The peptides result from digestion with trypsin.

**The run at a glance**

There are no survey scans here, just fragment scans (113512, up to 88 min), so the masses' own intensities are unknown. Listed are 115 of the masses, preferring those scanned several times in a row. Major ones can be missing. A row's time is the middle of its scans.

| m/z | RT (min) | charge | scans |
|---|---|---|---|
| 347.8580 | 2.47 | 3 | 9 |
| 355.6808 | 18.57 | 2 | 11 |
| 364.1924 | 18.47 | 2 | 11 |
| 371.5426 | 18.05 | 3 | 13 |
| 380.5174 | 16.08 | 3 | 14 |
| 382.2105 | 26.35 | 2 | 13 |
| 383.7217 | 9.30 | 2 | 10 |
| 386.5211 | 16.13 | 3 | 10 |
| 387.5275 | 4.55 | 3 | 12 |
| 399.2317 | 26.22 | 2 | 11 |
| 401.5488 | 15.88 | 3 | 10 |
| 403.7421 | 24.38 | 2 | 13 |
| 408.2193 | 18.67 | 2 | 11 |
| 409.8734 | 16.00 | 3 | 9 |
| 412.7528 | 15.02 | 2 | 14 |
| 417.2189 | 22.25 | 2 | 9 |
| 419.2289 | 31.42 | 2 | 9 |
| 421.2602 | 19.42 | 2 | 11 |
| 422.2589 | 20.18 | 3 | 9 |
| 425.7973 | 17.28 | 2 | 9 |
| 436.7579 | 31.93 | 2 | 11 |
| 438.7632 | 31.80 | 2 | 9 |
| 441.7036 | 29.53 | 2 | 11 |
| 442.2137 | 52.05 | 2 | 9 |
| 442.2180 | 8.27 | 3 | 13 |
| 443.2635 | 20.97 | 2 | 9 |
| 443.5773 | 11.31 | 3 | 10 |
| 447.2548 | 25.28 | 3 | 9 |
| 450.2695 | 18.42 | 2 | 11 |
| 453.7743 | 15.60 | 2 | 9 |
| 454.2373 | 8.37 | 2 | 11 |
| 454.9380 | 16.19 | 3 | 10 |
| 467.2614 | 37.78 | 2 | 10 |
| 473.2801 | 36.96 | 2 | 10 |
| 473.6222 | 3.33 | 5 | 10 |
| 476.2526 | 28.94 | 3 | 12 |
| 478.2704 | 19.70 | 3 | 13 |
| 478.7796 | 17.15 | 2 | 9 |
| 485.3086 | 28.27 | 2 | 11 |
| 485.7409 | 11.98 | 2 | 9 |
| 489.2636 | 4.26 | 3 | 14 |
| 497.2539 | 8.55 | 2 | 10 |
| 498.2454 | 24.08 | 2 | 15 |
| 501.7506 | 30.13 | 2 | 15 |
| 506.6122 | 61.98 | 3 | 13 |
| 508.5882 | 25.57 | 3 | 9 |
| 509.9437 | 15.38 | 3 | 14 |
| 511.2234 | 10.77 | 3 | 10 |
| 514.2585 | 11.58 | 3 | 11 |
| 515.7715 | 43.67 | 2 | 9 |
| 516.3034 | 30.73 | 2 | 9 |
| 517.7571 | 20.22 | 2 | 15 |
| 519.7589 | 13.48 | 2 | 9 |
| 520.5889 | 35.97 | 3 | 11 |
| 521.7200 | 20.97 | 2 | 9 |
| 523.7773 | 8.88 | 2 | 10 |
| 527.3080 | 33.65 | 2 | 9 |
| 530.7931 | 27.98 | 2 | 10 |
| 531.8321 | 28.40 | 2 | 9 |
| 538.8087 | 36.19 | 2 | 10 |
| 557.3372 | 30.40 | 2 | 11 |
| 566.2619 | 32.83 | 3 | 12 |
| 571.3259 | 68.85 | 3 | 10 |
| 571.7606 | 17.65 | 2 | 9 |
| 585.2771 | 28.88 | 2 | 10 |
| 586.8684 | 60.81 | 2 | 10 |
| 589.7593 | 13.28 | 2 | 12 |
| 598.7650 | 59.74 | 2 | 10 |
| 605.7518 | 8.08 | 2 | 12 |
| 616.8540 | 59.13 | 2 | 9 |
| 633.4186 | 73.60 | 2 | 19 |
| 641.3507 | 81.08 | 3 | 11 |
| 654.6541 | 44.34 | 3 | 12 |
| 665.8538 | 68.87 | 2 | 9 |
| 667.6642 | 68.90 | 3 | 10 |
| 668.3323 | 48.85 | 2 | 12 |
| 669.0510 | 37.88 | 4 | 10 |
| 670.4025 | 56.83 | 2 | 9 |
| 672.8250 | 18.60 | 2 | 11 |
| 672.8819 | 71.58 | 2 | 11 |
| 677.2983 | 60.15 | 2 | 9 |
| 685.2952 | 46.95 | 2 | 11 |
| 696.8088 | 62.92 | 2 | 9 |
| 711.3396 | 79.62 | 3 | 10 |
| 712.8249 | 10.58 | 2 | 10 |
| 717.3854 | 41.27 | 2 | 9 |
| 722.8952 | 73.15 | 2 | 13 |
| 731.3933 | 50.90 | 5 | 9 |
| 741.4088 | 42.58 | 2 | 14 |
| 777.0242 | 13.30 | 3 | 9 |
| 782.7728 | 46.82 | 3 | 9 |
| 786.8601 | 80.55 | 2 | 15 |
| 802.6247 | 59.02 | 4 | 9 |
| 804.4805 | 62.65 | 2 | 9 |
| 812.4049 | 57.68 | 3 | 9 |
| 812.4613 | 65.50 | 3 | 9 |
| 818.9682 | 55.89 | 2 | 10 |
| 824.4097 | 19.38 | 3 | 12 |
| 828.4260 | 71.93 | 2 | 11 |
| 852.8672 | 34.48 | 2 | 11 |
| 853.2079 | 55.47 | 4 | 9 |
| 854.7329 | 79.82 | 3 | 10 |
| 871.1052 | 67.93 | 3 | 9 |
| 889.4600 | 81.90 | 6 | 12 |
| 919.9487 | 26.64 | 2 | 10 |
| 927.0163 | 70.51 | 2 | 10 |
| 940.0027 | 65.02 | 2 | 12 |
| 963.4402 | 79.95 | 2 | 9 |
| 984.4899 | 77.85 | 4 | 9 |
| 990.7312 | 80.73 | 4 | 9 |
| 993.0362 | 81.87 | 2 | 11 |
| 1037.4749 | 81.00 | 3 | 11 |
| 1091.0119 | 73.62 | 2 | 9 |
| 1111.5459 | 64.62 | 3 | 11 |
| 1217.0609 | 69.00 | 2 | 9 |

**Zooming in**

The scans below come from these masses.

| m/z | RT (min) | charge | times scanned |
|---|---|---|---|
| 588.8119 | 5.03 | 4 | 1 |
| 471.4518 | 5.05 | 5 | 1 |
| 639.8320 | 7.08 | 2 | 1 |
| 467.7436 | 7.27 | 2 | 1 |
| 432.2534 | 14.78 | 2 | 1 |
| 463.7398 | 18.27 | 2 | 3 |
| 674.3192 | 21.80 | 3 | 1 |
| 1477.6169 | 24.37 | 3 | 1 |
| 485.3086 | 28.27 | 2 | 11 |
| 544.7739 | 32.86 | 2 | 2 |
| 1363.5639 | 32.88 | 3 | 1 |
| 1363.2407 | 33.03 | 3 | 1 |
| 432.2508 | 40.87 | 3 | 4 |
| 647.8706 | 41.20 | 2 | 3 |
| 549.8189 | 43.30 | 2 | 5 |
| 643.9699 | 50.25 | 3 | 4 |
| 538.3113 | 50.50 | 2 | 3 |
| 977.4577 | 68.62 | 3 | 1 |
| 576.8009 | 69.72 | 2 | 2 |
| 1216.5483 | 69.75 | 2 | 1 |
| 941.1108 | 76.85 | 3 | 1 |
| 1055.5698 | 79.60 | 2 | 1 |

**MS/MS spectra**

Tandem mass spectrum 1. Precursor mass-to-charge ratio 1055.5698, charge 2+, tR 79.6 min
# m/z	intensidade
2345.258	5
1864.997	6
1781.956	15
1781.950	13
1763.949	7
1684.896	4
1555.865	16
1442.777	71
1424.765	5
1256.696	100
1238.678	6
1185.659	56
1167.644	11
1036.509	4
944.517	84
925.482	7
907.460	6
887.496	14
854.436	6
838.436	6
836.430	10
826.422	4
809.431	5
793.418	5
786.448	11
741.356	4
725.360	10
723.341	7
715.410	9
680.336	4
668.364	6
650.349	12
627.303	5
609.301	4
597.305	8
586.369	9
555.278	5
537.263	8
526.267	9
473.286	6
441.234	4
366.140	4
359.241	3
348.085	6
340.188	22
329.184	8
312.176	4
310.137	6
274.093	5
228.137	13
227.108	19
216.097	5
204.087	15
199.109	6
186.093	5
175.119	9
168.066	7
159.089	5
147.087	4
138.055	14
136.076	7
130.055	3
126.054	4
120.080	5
Call: INTPELWAQLGTAELNALR
How sure: confident, 99%
Peak identities:
y1	175.119
y3	359.241
y4	473.286
y5	586.369
y6	715.410
y7	786.448
y8	887.496
y9	944.517
y11	1185.659
y12	1256.696
y13	1442.777
y14	1555.865
y15	1684.896
y16	1781.956
b2	228.137
b3	329.184
b5	555.278
b6	668.364
b7	854.436
b8	925.482
y11-H2O	1167.644
y12-H2O	1238.678
y13-H2O	1424.765
y16-H2O	1763.949
y17-H2O	1864.997
b5-H2O	537.263
b6-H2O	650.349
b7-H2O	836.430
b8-H2O	907.460
b9-NH3	1036.509
int(TP)	199.109
int(NT)	216.097
int(PEL)	340.188
int(TPEL)	441.234
int(PELW)	526.267
int(PELWA)	597.305
int(PELWAQ)	725.360

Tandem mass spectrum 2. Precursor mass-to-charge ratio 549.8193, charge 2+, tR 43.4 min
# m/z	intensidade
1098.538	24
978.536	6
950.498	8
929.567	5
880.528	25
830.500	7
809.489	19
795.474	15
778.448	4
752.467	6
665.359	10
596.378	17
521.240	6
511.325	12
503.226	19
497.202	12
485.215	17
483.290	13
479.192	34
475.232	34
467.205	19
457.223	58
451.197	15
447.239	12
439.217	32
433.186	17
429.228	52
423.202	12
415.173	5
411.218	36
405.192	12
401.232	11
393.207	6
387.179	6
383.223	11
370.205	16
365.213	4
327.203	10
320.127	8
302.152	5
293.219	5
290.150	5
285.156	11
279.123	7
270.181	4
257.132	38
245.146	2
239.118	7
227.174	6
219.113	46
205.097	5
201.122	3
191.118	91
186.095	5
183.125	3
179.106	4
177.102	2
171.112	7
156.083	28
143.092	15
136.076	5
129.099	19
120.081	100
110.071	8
Call: AFAGGVIIITH
How sure: confident, 99%
Peak identities:
y3	370.205
y4	483.290
y5	596.378
y7	752.467
y8	809.489
y9	880.528
b2	219.113
b3	290.150
a2	191.118
int(GVI)	270.181
int(AGGV)	285.156
int(GGVI)	327.203
immonium H	110.071
immonium F	120.081

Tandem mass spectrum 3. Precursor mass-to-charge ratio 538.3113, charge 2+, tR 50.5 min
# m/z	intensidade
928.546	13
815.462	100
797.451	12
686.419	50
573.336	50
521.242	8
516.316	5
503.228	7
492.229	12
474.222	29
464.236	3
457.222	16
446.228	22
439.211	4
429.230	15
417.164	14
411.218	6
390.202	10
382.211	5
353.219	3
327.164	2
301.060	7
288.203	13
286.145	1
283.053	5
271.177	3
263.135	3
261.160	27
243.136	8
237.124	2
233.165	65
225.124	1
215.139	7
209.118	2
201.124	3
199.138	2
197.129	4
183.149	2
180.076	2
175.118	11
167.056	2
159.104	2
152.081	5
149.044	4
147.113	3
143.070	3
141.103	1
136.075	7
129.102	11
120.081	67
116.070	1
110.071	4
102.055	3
Call: FLELGVELR
How sure: confident, 99%
Peak identities:
y1	175.118
y2	288.203
y4	516.316
y5	573.336
y6	686.419
y7	815.462
y8	928.546
b2	261.160
b3	390.202
y2-NH3	271.177
y7-H2O	797.451
a2	233.165
int(LE-CO)	215.139
int(LE-H2O)	225.124
int(LE)	243.136
immonium E	102.055
immonium F	120.081

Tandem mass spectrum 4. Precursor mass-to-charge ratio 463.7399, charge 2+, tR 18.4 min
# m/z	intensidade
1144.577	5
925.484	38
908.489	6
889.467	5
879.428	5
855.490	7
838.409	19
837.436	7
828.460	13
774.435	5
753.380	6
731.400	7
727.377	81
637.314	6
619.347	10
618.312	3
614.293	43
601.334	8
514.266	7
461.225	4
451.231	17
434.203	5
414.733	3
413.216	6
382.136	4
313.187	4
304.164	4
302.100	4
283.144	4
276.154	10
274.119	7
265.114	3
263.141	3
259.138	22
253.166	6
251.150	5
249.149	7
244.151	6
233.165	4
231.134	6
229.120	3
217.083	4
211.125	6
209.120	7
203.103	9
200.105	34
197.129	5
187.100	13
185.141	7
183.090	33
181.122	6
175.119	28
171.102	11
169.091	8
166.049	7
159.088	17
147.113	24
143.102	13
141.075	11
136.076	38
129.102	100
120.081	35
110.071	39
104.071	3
Call: AQLYFER
How sure: confident, 99%
Peak identities:
y1	175.119
y2	304.164
y3	451.231
y4	614.293
y5	727.377
b2	200.105
b3	313.187
y3-NH3	434.203
y6-NH3	838.409
immonium F	120.081
immonium Y	136.076

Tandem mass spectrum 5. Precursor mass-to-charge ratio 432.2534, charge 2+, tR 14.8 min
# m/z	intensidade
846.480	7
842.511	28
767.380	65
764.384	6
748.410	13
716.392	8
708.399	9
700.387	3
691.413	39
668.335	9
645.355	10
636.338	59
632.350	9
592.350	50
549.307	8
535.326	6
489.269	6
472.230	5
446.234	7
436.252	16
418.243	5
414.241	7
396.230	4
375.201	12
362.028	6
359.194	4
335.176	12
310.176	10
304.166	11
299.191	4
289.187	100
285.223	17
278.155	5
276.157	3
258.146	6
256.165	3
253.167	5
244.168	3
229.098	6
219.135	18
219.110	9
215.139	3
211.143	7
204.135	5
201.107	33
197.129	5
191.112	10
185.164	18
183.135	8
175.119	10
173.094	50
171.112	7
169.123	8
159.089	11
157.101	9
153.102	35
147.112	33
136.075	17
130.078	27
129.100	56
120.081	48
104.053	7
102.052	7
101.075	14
Call: TAVGVFAAK
How sure: confident, 99%
Peak identities:
y1	147.112
y3	289.187
y4	436.252
y5	535.326
y6	592.350
y7	691.413
b2	173.094
y4-H2O	418.243
a3	244.168
int(VGV)	256.165
int(GVF)	304.166
int(GVFA)	375.201
immonium F	120.081

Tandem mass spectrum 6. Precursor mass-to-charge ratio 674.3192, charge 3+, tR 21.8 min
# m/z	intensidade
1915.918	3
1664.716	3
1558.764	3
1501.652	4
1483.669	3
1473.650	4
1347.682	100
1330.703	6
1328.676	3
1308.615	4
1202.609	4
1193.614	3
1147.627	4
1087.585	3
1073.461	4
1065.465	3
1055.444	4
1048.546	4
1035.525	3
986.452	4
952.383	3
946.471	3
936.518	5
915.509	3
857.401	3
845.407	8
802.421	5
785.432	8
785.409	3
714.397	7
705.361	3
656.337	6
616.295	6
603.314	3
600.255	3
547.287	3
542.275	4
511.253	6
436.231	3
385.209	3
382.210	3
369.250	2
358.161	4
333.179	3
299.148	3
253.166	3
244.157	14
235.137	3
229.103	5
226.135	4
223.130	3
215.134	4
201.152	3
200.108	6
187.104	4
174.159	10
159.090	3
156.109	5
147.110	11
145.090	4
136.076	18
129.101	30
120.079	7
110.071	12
Call: NNSFHISGESYAGHYLPK
How sure: confident, 99%
Peak identities:
y1	147.110
y6	714.397
y7	785.432
y9	1035.525
y12	1308.615
y14	1558.764
b5	600.255
b8	857.401
b9	986.452
b10	1073.461
b14	1501.652
b15	1664.716
b10-H2O	1055.444
a14	1473.650
immonium H	110.071
immonium F	120.079
immonium Y	136.076

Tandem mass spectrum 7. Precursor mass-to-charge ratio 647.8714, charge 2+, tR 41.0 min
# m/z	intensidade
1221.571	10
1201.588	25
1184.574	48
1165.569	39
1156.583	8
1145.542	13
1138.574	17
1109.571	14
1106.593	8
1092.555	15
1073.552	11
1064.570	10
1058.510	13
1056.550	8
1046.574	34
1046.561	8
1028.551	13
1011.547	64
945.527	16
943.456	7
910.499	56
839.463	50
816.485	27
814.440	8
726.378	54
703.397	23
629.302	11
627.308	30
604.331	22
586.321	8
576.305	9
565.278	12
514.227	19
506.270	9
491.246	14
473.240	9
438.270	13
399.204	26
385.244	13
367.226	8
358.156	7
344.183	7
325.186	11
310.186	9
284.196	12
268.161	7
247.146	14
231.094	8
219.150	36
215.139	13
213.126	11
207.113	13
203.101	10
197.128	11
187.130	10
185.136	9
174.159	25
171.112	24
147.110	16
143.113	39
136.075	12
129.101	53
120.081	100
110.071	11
Call: GLLTAIVIDHDK
How sure: confident, 99%
Peak identities:
y1	147.110
y4	514.227
y5	627.308
y6	726.378
y7	839.463
y8	910.499
y9	1011.547
b2	171.112
b3	284.196
b4	385.244
y1-H2O	129.101
b5-H2O	438.270
immonium H	110.071

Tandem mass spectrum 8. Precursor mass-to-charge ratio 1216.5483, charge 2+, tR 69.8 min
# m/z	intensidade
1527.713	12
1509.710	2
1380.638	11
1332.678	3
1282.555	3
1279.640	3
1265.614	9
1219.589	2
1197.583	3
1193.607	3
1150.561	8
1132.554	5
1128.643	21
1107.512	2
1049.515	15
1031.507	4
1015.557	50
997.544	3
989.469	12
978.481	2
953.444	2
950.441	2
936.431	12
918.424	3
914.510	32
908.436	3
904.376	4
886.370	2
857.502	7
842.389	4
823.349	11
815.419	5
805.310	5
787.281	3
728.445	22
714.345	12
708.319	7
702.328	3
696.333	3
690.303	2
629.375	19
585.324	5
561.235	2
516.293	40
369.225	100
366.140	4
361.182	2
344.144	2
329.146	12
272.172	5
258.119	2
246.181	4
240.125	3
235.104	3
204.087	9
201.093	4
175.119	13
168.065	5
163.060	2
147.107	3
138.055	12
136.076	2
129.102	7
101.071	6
Call: AEQMTDEVFDYIFQHTDDVK selected as M+1
How sure: confident, 99%
Peak identities:
y2	246.181
y6	714.345
y7	842.389
y8	989.469
y10	1265.614
y11	1380.638
y12	1527.713
b3	329.146
b5	561.235
b7	805.310
b8	904.376
y1-H2O	129.102
y6-H2O	696.333
y12-H2O	1509.710
b7-H2O	787.281
b8-H2O	886.370
immonium Q	101.071
immonium Y	136.076

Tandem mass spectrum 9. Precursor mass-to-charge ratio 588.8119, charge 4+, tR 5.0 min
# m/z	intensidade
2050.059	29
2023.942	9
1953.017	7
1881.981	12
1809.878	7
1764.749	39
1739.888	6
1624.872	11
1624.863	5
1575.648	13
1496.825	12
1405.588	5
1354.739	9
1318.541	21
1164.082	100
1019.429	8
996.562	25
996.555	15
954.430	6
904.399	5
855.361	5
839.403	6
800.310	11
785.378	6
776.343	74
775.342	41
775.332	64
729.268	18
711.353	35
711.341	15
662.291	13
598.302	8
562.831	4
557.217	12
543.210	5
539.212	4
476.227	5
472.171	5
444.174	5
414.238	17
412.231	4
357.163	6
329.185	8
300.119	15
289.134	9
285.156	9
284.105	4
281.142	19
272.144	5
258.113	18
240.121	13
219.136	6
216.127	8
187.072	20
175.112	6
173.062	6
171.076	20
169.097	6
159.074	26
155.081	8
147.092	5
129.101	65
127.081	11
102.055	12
Call: SSKPAAADGAAATEKPAAGASKPAAR
How sure: fairly confident, 90%
Peak identities:
y4	414.238
y11	996.562
y12++	562.831
y14	1354.739
y16	1496.825
y18	1624.872
y19	1739.888
y21	1881.981
y22	1953.017
y23	2050.059
b9	785.378
b3-H2O	285.156
b8-NH3	711.341
b10-NH3	839.403
immonium E	102.055

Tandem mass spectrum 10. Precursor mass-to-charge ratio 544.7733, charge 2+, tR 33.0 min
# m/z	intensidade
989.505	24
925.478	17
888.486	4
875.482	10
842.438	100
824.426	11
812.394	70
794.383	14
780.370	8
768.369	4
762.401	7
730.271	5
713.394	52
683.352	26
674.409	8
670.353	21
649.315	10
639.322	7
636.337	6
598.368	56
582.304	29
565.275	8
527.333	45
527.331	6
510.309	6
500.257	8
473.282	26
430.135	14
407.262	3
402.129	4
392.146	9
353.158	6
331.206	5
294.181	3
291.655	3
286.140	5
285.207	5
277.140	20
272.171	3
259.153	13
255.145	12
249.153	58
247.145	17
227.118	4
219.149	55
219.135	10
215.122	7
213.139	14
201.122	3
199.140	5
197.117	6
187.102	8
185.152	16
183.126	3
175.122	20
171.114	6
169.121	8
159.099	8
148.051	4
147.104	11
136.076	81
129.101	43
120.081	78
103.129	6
Call: YLETPYFR
How sure: confident, 99%
Peak identities:
y1	175.122
y4	582.304
y4++	291.655
y5	683.352
y6	812.394
y7	925.478
y4-NH3	565.275
y6-H2O	794.383
immonium F	120.081
immonium Y	136.076

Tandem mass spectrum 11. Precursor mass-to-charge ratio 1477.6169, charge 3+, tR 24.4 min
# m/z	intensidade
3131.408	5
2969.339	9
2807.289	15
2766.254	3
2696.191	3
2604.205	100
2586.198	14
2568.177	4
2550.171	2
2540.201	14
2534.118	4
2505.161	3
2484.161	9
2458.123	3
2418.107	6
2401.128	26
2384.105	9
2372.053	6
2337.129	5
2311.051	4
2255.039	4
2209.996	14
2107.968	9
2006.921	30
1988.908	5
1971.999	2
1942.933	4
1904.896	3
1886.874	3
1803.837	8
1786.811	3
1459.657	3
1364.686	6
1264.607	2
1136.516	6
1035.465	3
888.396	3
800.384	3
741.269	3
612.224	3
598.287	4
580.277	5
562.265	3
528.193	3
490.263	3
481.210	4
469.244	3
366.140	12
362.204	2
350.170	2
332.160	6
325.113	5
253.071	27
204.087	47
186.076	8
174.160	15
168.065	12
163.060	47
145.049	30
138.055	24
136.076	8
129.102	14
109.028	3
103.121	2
Call: VSYFTPGSAQNLTFM(+15.99)NHQGGTK with an N-glycan of about 2029 Da, composition not settled, taking the precursor as the M+1 isotope peak
How sure: fairly confident, 90%
Peak identities:
y4	362.204
y5	490.263
y8	888.396
y9	1035.465
y10	1136.516
y17	1803.837
y18	1904.896
b3	350.170
b5	598.287
b21	2255.039
y1-H2O	129.102
y17-NH3	1786.811
y18-H2O	1886.874
b3-H2O	332.160
b5-H2O	580.277
HexNAc fragment	138.055
HexNAc-2H2O	168.065
HexNAc-H2O	186.076
HexNAc	204.087
HexHexNAc	366.140
Hex2HexNAc	528.193
Y0	2401.128
Y1	2604.205
Y2	2807.289
Y3	2969.339
Y4	3131.408
immonium Y	136.076

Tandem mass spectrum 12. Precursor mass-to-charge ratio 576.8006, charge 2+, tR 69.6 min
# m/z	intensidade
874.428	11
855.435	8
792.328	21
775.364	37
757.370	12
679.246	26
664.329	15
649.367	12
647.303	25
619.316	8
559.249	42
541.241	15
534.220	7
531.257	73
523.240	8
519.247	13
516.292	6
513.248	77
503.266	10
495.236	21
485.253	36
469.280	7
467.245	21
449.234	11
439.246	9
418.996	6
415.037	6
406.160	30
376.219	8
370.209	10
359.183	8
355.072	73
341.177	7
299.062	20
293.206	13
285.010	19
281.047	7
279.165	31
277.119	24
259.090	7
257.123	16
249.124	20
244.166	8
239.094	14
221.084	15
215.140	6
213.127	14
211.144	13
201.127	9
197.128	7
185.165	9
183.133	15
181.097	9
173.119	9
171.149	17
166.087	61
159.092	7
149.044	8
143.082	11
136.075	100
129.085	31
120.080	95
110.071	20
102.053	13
Call: FEEIGAQVLF
How sure: confident, 99%
Peak identities:
y1	166.087
y2	279.165
b2	277.119
b3	406.160
b4	519.247
b6	647.303
b7	775.364
b8	874.428
a2	249.124
int(GAQ)	257.123
int(IGAQ)	370.209
immonium F	120.080

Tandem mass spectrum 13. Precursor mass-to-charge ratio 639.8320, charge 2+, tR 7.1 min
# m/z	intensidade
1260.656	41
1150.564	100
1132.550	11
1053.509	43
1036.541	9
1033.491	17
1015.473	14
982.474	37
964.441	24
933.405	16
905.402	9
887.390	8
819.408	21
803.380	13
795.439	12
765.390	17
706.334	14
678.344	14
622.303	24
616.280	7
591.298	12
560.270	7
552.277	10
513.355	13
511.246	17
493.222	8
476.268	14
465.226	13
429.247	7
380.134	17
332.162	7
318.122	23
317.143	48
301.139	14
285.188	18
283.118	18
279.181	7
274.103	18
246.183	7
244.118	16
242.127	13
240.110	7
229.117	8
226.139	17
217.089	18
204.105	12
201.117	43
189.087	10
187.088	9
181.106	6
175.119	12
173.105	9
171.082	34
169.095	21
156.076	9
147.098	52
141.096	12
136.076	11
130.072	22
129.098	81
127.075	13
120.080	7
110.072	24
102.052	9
Call: KPAYLDDETVK
How sure: confident, 99%
Peak identities:
y2	246.183
y4	476.268
y5	591.298
y6	706.334
y7	819.408
y8	982.474
y9	1053.509
y10	1150.564
b9	1033.491
b10	1132.550
b3-H2O	279.181
b9-H2O	1015.473
int(PAY)	332.162
int(PAYLD)	560.270
immonium Y	136.076

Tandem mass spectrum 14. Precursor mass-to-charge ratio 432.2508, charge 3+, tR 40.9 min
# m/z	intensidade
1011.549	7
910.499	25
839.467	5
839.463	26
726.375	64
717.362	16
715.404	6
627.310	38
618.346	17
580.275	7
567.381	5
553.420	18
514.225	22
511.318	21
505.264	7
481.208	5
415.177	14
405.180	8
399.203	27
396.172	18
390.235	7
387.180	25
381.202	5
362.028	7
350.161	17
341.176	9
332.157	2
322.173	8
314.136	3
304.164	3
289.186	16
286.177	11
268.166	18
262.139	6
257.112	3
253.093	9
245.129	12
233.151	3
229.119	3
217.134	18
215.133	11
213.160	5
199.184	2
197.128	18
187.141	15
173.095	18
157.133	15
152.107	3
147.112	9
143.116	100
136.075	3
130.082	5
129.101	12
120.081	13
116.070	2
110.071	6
Same neutral mass as scan 7, in a different charge state and at about the same time. The peaks in common include that scan's y1, y4, y5, y6, y7, y8 and y9.
Call: GLLTAIVIDHDK
How sure: confident, 99%
Peak identities:
y1	147.112
y2	262.139
y3	399.203
y4	514.225
y5	627.310
y6	726.375
y7	839.463
y8	910.499
y9	1011.549
y1-H2O	129.101
a2	143.116
int(IV)	213.160
int(ID)	229.119
int(DH)	253.093
int(LTA-H2O)	268.166
int(LTA)	286.177
immonium H	110.071

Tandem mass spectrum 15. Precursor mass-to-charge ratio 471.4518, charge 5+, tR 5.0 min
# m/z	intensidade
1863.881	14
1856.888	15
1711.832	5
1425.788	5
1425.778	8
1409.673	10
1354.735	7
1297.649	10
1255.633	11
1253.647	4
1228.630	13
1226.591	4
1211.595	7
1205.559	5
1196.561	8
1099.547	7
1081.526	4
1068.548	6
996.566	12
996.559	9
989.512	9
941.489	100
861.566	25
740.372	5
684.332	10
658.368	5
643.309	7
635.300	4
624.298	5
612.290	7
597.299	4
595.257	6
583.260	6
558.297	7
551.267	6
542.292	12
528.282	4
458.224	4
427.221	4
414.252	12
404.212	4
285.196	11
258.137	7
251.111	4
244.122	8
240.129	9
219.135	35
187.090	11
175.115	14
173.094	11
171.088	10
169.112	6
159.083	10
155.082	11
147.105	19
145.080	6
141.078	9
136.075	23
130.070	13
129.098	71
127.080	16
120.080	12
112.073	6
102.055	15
Call: SSKPAAADGAAATEKPAAGASKPAAR selected as M+1
How sure: fairly confident, 90%
Peak identities:
y4	414.252
y11	996.559
y14	1354.735
y15	1425.778
y21++	941.489
b6	542.292
b13	1099.547
b13-H2O	1081.526
immonium E	102.055

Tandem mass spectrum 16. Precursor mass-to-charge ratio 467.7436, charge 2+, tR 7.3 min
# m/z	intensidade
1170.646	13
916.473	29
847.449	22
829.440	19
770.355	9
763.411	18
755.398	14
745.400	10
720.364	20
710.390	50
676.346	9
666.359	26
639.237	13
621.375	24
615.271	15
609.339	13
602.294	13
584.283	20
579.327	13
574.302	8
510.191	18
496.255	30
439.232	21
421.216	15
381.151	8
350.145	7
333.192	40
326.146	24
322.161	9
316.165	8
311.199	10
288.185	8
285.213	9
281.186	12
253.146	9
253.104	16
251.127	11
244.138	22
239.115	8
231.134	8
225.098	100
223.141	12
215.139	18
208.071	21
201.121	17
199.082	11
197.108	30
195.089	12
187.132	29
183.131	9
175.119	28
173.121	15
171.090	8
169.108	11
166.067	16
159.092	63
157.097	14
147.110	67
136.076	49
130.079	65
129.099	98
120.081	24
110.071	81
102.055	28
Call: SHTIYWK
How sure: confident, 99%
Peak identities:
y2	333.192
y3	496.255
y4	609.339
y5	710.390
y6	847.449
b2	225.098
b3	326.146
b4	439.232
b5	602.294
y2-NH3	316.165
y6-H2O	829.440
b4-H2O	421.216
b5-H2O	584.283
b6-H2O	770.355
a5	574.302
int(TI)	215.139
int(HT)	239.115
immonium H	110.071
immonium Y	136.076
immonium W	159.092

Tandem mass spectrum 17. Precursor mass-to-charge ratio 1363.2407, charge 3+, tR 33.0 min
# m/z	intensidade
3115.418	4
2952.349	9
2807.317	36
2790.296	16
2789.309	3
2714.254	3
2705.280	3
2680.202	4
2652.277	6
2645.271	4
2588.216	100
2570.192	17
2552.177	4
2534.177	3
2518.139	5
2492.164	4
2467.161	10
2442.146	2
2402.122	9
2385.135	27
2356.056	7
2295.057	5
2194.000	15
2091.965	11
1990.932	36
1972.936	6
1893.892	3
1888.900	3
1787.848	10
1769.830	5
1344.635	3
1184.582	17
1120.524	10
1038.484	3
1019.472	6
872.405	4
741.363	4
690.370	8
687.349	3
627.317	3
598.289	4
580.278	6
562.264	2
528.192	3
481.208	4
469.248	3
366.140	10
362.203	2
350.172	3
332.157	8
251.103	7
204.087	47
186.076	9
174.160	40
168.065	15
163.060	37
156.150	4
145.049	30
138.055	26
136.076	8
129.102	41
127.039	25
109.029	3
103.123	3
Call: VSYFTPGSAQN(+1702.58)LTFMNHQGGTK
How sure: fairly confident, 90%
Peak identities:
y4	362.203
y6	627.317
y7	741.363
y8	872.405
y9	1019.472
y10	1120.524
y17	1787.848
y18	1888.900
b3	350.172
b5	598.289
b10	1038.484
y1-H2O	129.102
y17-H2O	1769.830
b3-H2O	332.157
b5-H2O	580.278
HexNAc fragment	138.055
HexNAc-2H2O	168.065
HexNAc-H2O	186.076
HexNAc	204.087
HexHexNAc	366.140
Hex2HexNAc	528.192
Y0	2385.135
Y1	2588.216
Y4	3115.418
int(SY)	251.103
immonium Y	136.076

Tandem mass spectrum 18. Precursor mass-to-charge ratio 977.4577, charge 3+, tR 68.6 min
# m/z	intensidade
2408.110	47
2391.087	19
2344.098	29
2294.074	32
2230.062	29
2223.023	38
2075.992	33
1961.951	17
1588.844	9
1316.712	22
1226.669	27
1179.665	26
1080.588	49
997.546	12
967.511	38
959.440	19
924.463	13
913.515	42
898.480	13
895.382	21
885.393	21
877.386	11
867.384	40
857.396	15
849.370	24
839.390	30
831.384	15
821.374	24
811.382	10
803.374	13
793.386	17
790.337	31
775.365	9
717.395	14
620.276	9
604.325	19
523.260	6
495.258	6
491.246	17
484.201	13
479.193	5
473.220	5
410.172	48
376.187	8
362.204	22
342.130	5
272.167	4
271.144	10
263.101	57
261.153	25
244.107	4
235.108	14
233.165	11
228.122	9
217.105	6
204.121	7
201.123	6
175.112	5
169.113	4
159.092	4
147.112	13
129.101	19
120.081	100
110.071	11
Call: FDFLNAM(+15.99)NDEESNAHVISYLLETGGK
How sure: confident, 99%
Peak identities:
y1	147.112
y3	261.153
y4	362.204
y5	491.246
y6	604.325
y9	967.511
y10	1080.588
y11	1179.665
y12	1316.712
y15	1588.844
y18	1961.951
y19	2075.992
y20	2223.023
y21	2294.074
y22	2408.110
b2	263.101
b3	410.172
b4	523.260
y1-H2O	129.101
y21-CH4SO	2230.062
y22-CH4SO	2344.098
y22-NH3	2391.087
b5-NH3	620.276
a2	235.108
a4	495.258
int(IS)	201.123
int(DFL)	376.187
immonium H	110.071
immonium F	120.081

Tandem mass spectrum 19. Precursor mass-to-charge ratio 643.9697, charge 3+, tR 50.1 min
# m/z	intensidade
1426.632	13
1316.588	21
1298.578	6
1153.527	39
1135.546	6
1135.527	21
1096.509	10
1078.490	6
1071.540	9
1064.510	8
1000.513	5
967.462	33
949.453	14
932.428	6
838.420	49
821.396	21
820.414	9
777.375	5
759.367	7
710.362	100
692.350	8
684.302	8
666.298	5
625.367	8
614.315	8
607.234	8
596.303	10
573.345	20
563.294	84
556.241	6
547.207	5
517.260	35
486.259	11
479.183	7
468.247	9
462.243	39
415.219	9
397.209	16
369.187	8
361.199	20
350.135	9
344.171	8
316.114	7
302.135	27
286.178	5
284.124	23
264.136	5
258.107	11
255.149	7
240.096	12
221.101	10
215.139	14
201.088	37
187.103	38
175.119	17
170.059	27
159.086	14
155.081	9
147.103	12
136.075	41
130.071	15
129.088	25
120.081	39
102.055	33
Call: AETLAQYGEEQFTTWR
How sure: confident, 99%
Peak identities:
y1	175.119
y2	361.199
y3	462.243
y4	563.294
y5	710.362
y6	838.420
y7	967.462
y8	1096.509
y9	1153.527
y10	1316.588
b2	201.088
b3	302.135
b4	415.219
b5	486.259
b6	614.315
b7	777.375
y2-NH3	344.171
y5-H2O	692.350
y6-H2O	820.414
y6-NH3	821.396
y7-H2O	949.453
y8-H2O	1078.490
y9-H2O	1135.527
y10-H2O	1298.578
y11-H2O	1426.632
b3-H2O	284.124
b4-H2O	397.209
b5-H2O	468.247
b6-H2O	596.303
b7-H2O	759.367
int(TL)	215.139
int(EQ-H2O)	240.096
int(EQ)	258.107
int(TLA)	286.178
int(GEE)	316.114
int(YGE)	350.135
immonium E	102.055
immonium F	120.081
immonium Y	136.075

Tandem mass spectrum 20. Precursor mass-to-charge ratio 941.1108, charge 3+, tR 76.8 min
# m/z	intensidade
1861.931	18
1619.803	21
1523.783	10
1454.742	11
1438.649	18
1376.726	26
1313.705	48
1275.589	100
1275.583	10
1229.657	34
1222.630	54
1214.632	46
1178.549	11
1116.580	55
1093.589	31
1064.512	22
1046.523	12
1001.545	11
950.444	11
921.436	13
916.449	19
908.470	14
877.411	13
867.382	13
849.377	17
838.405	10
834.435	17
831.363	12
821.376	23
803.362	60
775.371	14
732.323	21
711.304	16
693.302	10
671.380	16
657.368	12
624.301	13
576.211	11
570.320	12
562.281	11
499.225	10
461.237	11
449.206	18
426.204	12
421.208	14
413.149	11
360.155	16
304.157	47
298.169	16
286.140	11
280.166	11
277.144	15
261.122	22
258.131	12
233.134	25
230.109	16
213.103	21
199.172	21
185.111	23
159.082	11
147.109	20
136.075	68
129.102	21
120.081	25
Call: unidentified

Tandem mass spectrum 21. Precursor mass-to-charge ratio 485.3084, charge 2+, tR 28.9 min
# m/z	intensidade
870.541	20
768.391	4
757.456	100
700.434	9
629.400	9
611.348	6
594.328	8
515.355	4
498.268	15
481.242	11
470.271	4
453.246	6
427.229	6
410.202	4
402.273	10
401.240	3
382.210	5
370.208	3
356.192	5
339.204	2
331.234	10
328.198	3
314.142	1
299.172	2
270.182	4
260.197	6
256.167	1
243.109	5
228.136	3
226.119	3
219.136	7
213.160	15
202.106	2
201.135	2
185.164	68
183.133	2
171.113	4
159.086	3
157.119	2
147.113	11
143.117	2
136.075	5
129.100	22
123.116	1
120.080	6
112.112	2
Call: VLGANLAAIK
How sure: confident, 99%
Peak identities:
y1	147.113
y2	260.197
y3	331.234
y4	402.273
y5	515.355
y6	629.400
y7	700.434
y8	757.456
y9	870.541
b2	213.160
b3	270.182
a2	185.164
int(LG-CO)	143.117
int(LG)	171.113
int(NL)	228.136
int(GAN)	243.109
int(LAA)	256.167
int(ANL)	299.172
int(LGAN)	356.192
int(ANLA)	370.208

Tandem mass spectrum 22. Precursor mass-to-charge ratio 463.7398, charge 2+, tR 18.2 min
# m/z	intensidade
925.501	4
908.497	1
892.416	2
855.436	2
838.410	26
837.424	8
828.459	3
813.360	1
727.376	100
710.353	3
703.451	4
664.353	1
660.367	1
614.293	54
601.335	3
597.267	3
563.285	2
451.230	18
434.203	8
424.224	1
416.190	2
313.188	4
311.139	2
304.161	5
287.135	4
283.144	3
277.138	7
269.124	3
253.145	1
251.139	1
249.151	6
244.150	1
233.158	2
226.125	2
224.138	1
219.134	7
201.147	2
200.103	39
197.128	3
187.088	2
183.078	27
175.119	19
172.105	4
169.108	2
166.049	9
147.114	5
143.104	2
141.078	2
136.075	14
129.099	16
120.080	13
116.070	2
The same precursor as scan 4 and at about the same time. The peaks in common include that scan's b2, b3, y1, y2, y3, y4 and y5.
Call: AQLYFER
How sure: confident, 99%
Peak identities:
y1	175.119
y2	304.161
y3	451.230
y4	614.293
y5	727.376
y6	855.436
b2	200.103
b3	313.188
y2-NH3	287.135
y3-NH3	434.203
y4-NH3	597.267
y5-NH3	710.353
y6-H2O	837.424
y6-NH3	838.410
b2-NH3	183.078
a2	172.105
int(YF-CO)	283.144
int(YF)	311.139
int(LYF)	424.224
immonium F	120.080
immonium Y	136.075

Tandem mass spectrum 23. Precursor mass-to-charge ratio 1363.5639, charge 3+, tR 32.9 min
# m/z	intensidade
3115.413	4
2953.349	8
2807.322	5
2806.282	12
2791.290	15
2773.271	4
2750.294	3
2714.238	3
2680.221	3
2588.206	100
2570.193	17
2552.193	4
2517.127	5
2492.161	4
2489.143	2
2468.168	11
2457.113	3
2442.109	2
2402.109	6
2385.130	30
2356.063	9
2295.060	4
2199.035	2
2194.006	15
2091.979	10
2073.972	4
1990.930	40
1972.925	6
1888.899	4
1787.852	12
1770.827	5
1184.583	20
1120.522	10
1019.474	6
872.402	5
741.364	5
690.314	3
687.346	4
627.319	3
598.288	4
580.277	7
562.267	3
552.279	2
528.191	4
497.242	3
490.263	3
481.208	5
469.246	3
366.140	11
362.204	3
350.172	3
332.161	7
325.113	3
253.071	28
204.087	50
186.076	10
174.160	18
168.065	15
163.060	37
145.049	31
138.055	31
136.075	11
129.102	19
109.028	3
Call: VSYFTPGSAQNLTFMNHQGGTK, glycosylated (about 1703 Da of glycan, composition uncertain), taking the precursor as the M+1 isotope peak
How sure: fairly confident, 90%
Peak identities:
y4	362.204
y5	490.263
y6	627.319
y7	741.364
y8	872.402
y9	1019.474
y10	1120.522
y17	1787.852
y18	1888.899
y20	2199.035
b3	350.172
b4	497.242
b5	598.288
y1-H2O	129.102
y17-NH3	1770.827
b3-H2O	332.161
b5-H2O	580.277
a4	469.246
HexNAc fragment	138.055
HexNAc-2H2O	168.065
HexNAc-H2O	186.076
HexNAc	204.087
HexHexNAc	366.140
Hex2HexNAc	528.191
Y0	2385.130
Y1	2588.206
Y2	2791.290
Y3	2953.349
Y4	3115.413
immonium Y	136.075

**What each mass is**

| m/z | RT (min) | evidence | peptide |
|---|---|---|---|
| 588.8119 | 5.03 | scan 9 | SSKPAAADGAAATEKPAAGASKPAAR |
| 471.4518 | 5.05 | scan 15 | SSKPAAADGAAATEKPAAGASKPAAR selected as M+1 |
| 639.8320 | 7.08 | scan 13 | KPAYLDDETVK |
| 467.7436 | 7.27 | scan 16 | SHTIYWK |
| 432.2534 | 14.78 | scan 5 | TAVGVFAAK |
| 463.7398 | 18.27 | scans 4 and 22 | AQLYFER |
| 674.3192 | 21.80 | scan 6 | NNSFHISGESYAGHYLPK |
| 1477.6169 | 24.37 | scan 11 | VSYFTPGSAQNLTFM(+15.99)NHQGGTK with an N-glycan of about 2029 Da, composition not settled, taking the precursor as the M+1 isotope peak |
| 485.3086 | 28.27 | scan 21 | VLGANLAAIK |
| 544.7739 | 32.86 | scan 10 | YLETPYFR |
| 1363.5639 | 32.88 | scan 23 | VSYFTPGSAQNLTFMNHQGGTK plus an N-glycan near 1703 Da; its composition is open, taking the precursor as the M+1 isotope peak |
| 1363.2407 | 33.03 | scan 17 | VSYFTPGSAQN(+1702.58)LTFMNHQGGTK |
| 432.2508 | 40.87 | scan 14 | GLLTAIVIDHDK |
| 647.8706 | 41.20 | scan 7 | GLLTAIVIDHDK |
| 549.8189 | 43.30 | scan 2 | AFAGGVIIITH |
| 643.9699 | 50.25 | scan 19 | AETLAQYGEEQFTTWR |
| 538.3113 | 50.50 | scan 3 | FLELGVELR |
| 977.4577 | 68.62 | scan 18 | FDFLNAM(+15.99)NDEESNAHVISYLLETGGK |
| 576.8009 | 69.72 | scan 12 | FEEIGAQVLF |
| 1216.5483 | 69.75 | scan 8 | AEQMTDEVFDYIFQHTDDVK selected as M+1 |
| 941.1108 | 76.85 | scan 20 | no label |
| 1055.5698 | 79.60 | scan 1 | INTPELWAQLGTAELNALR |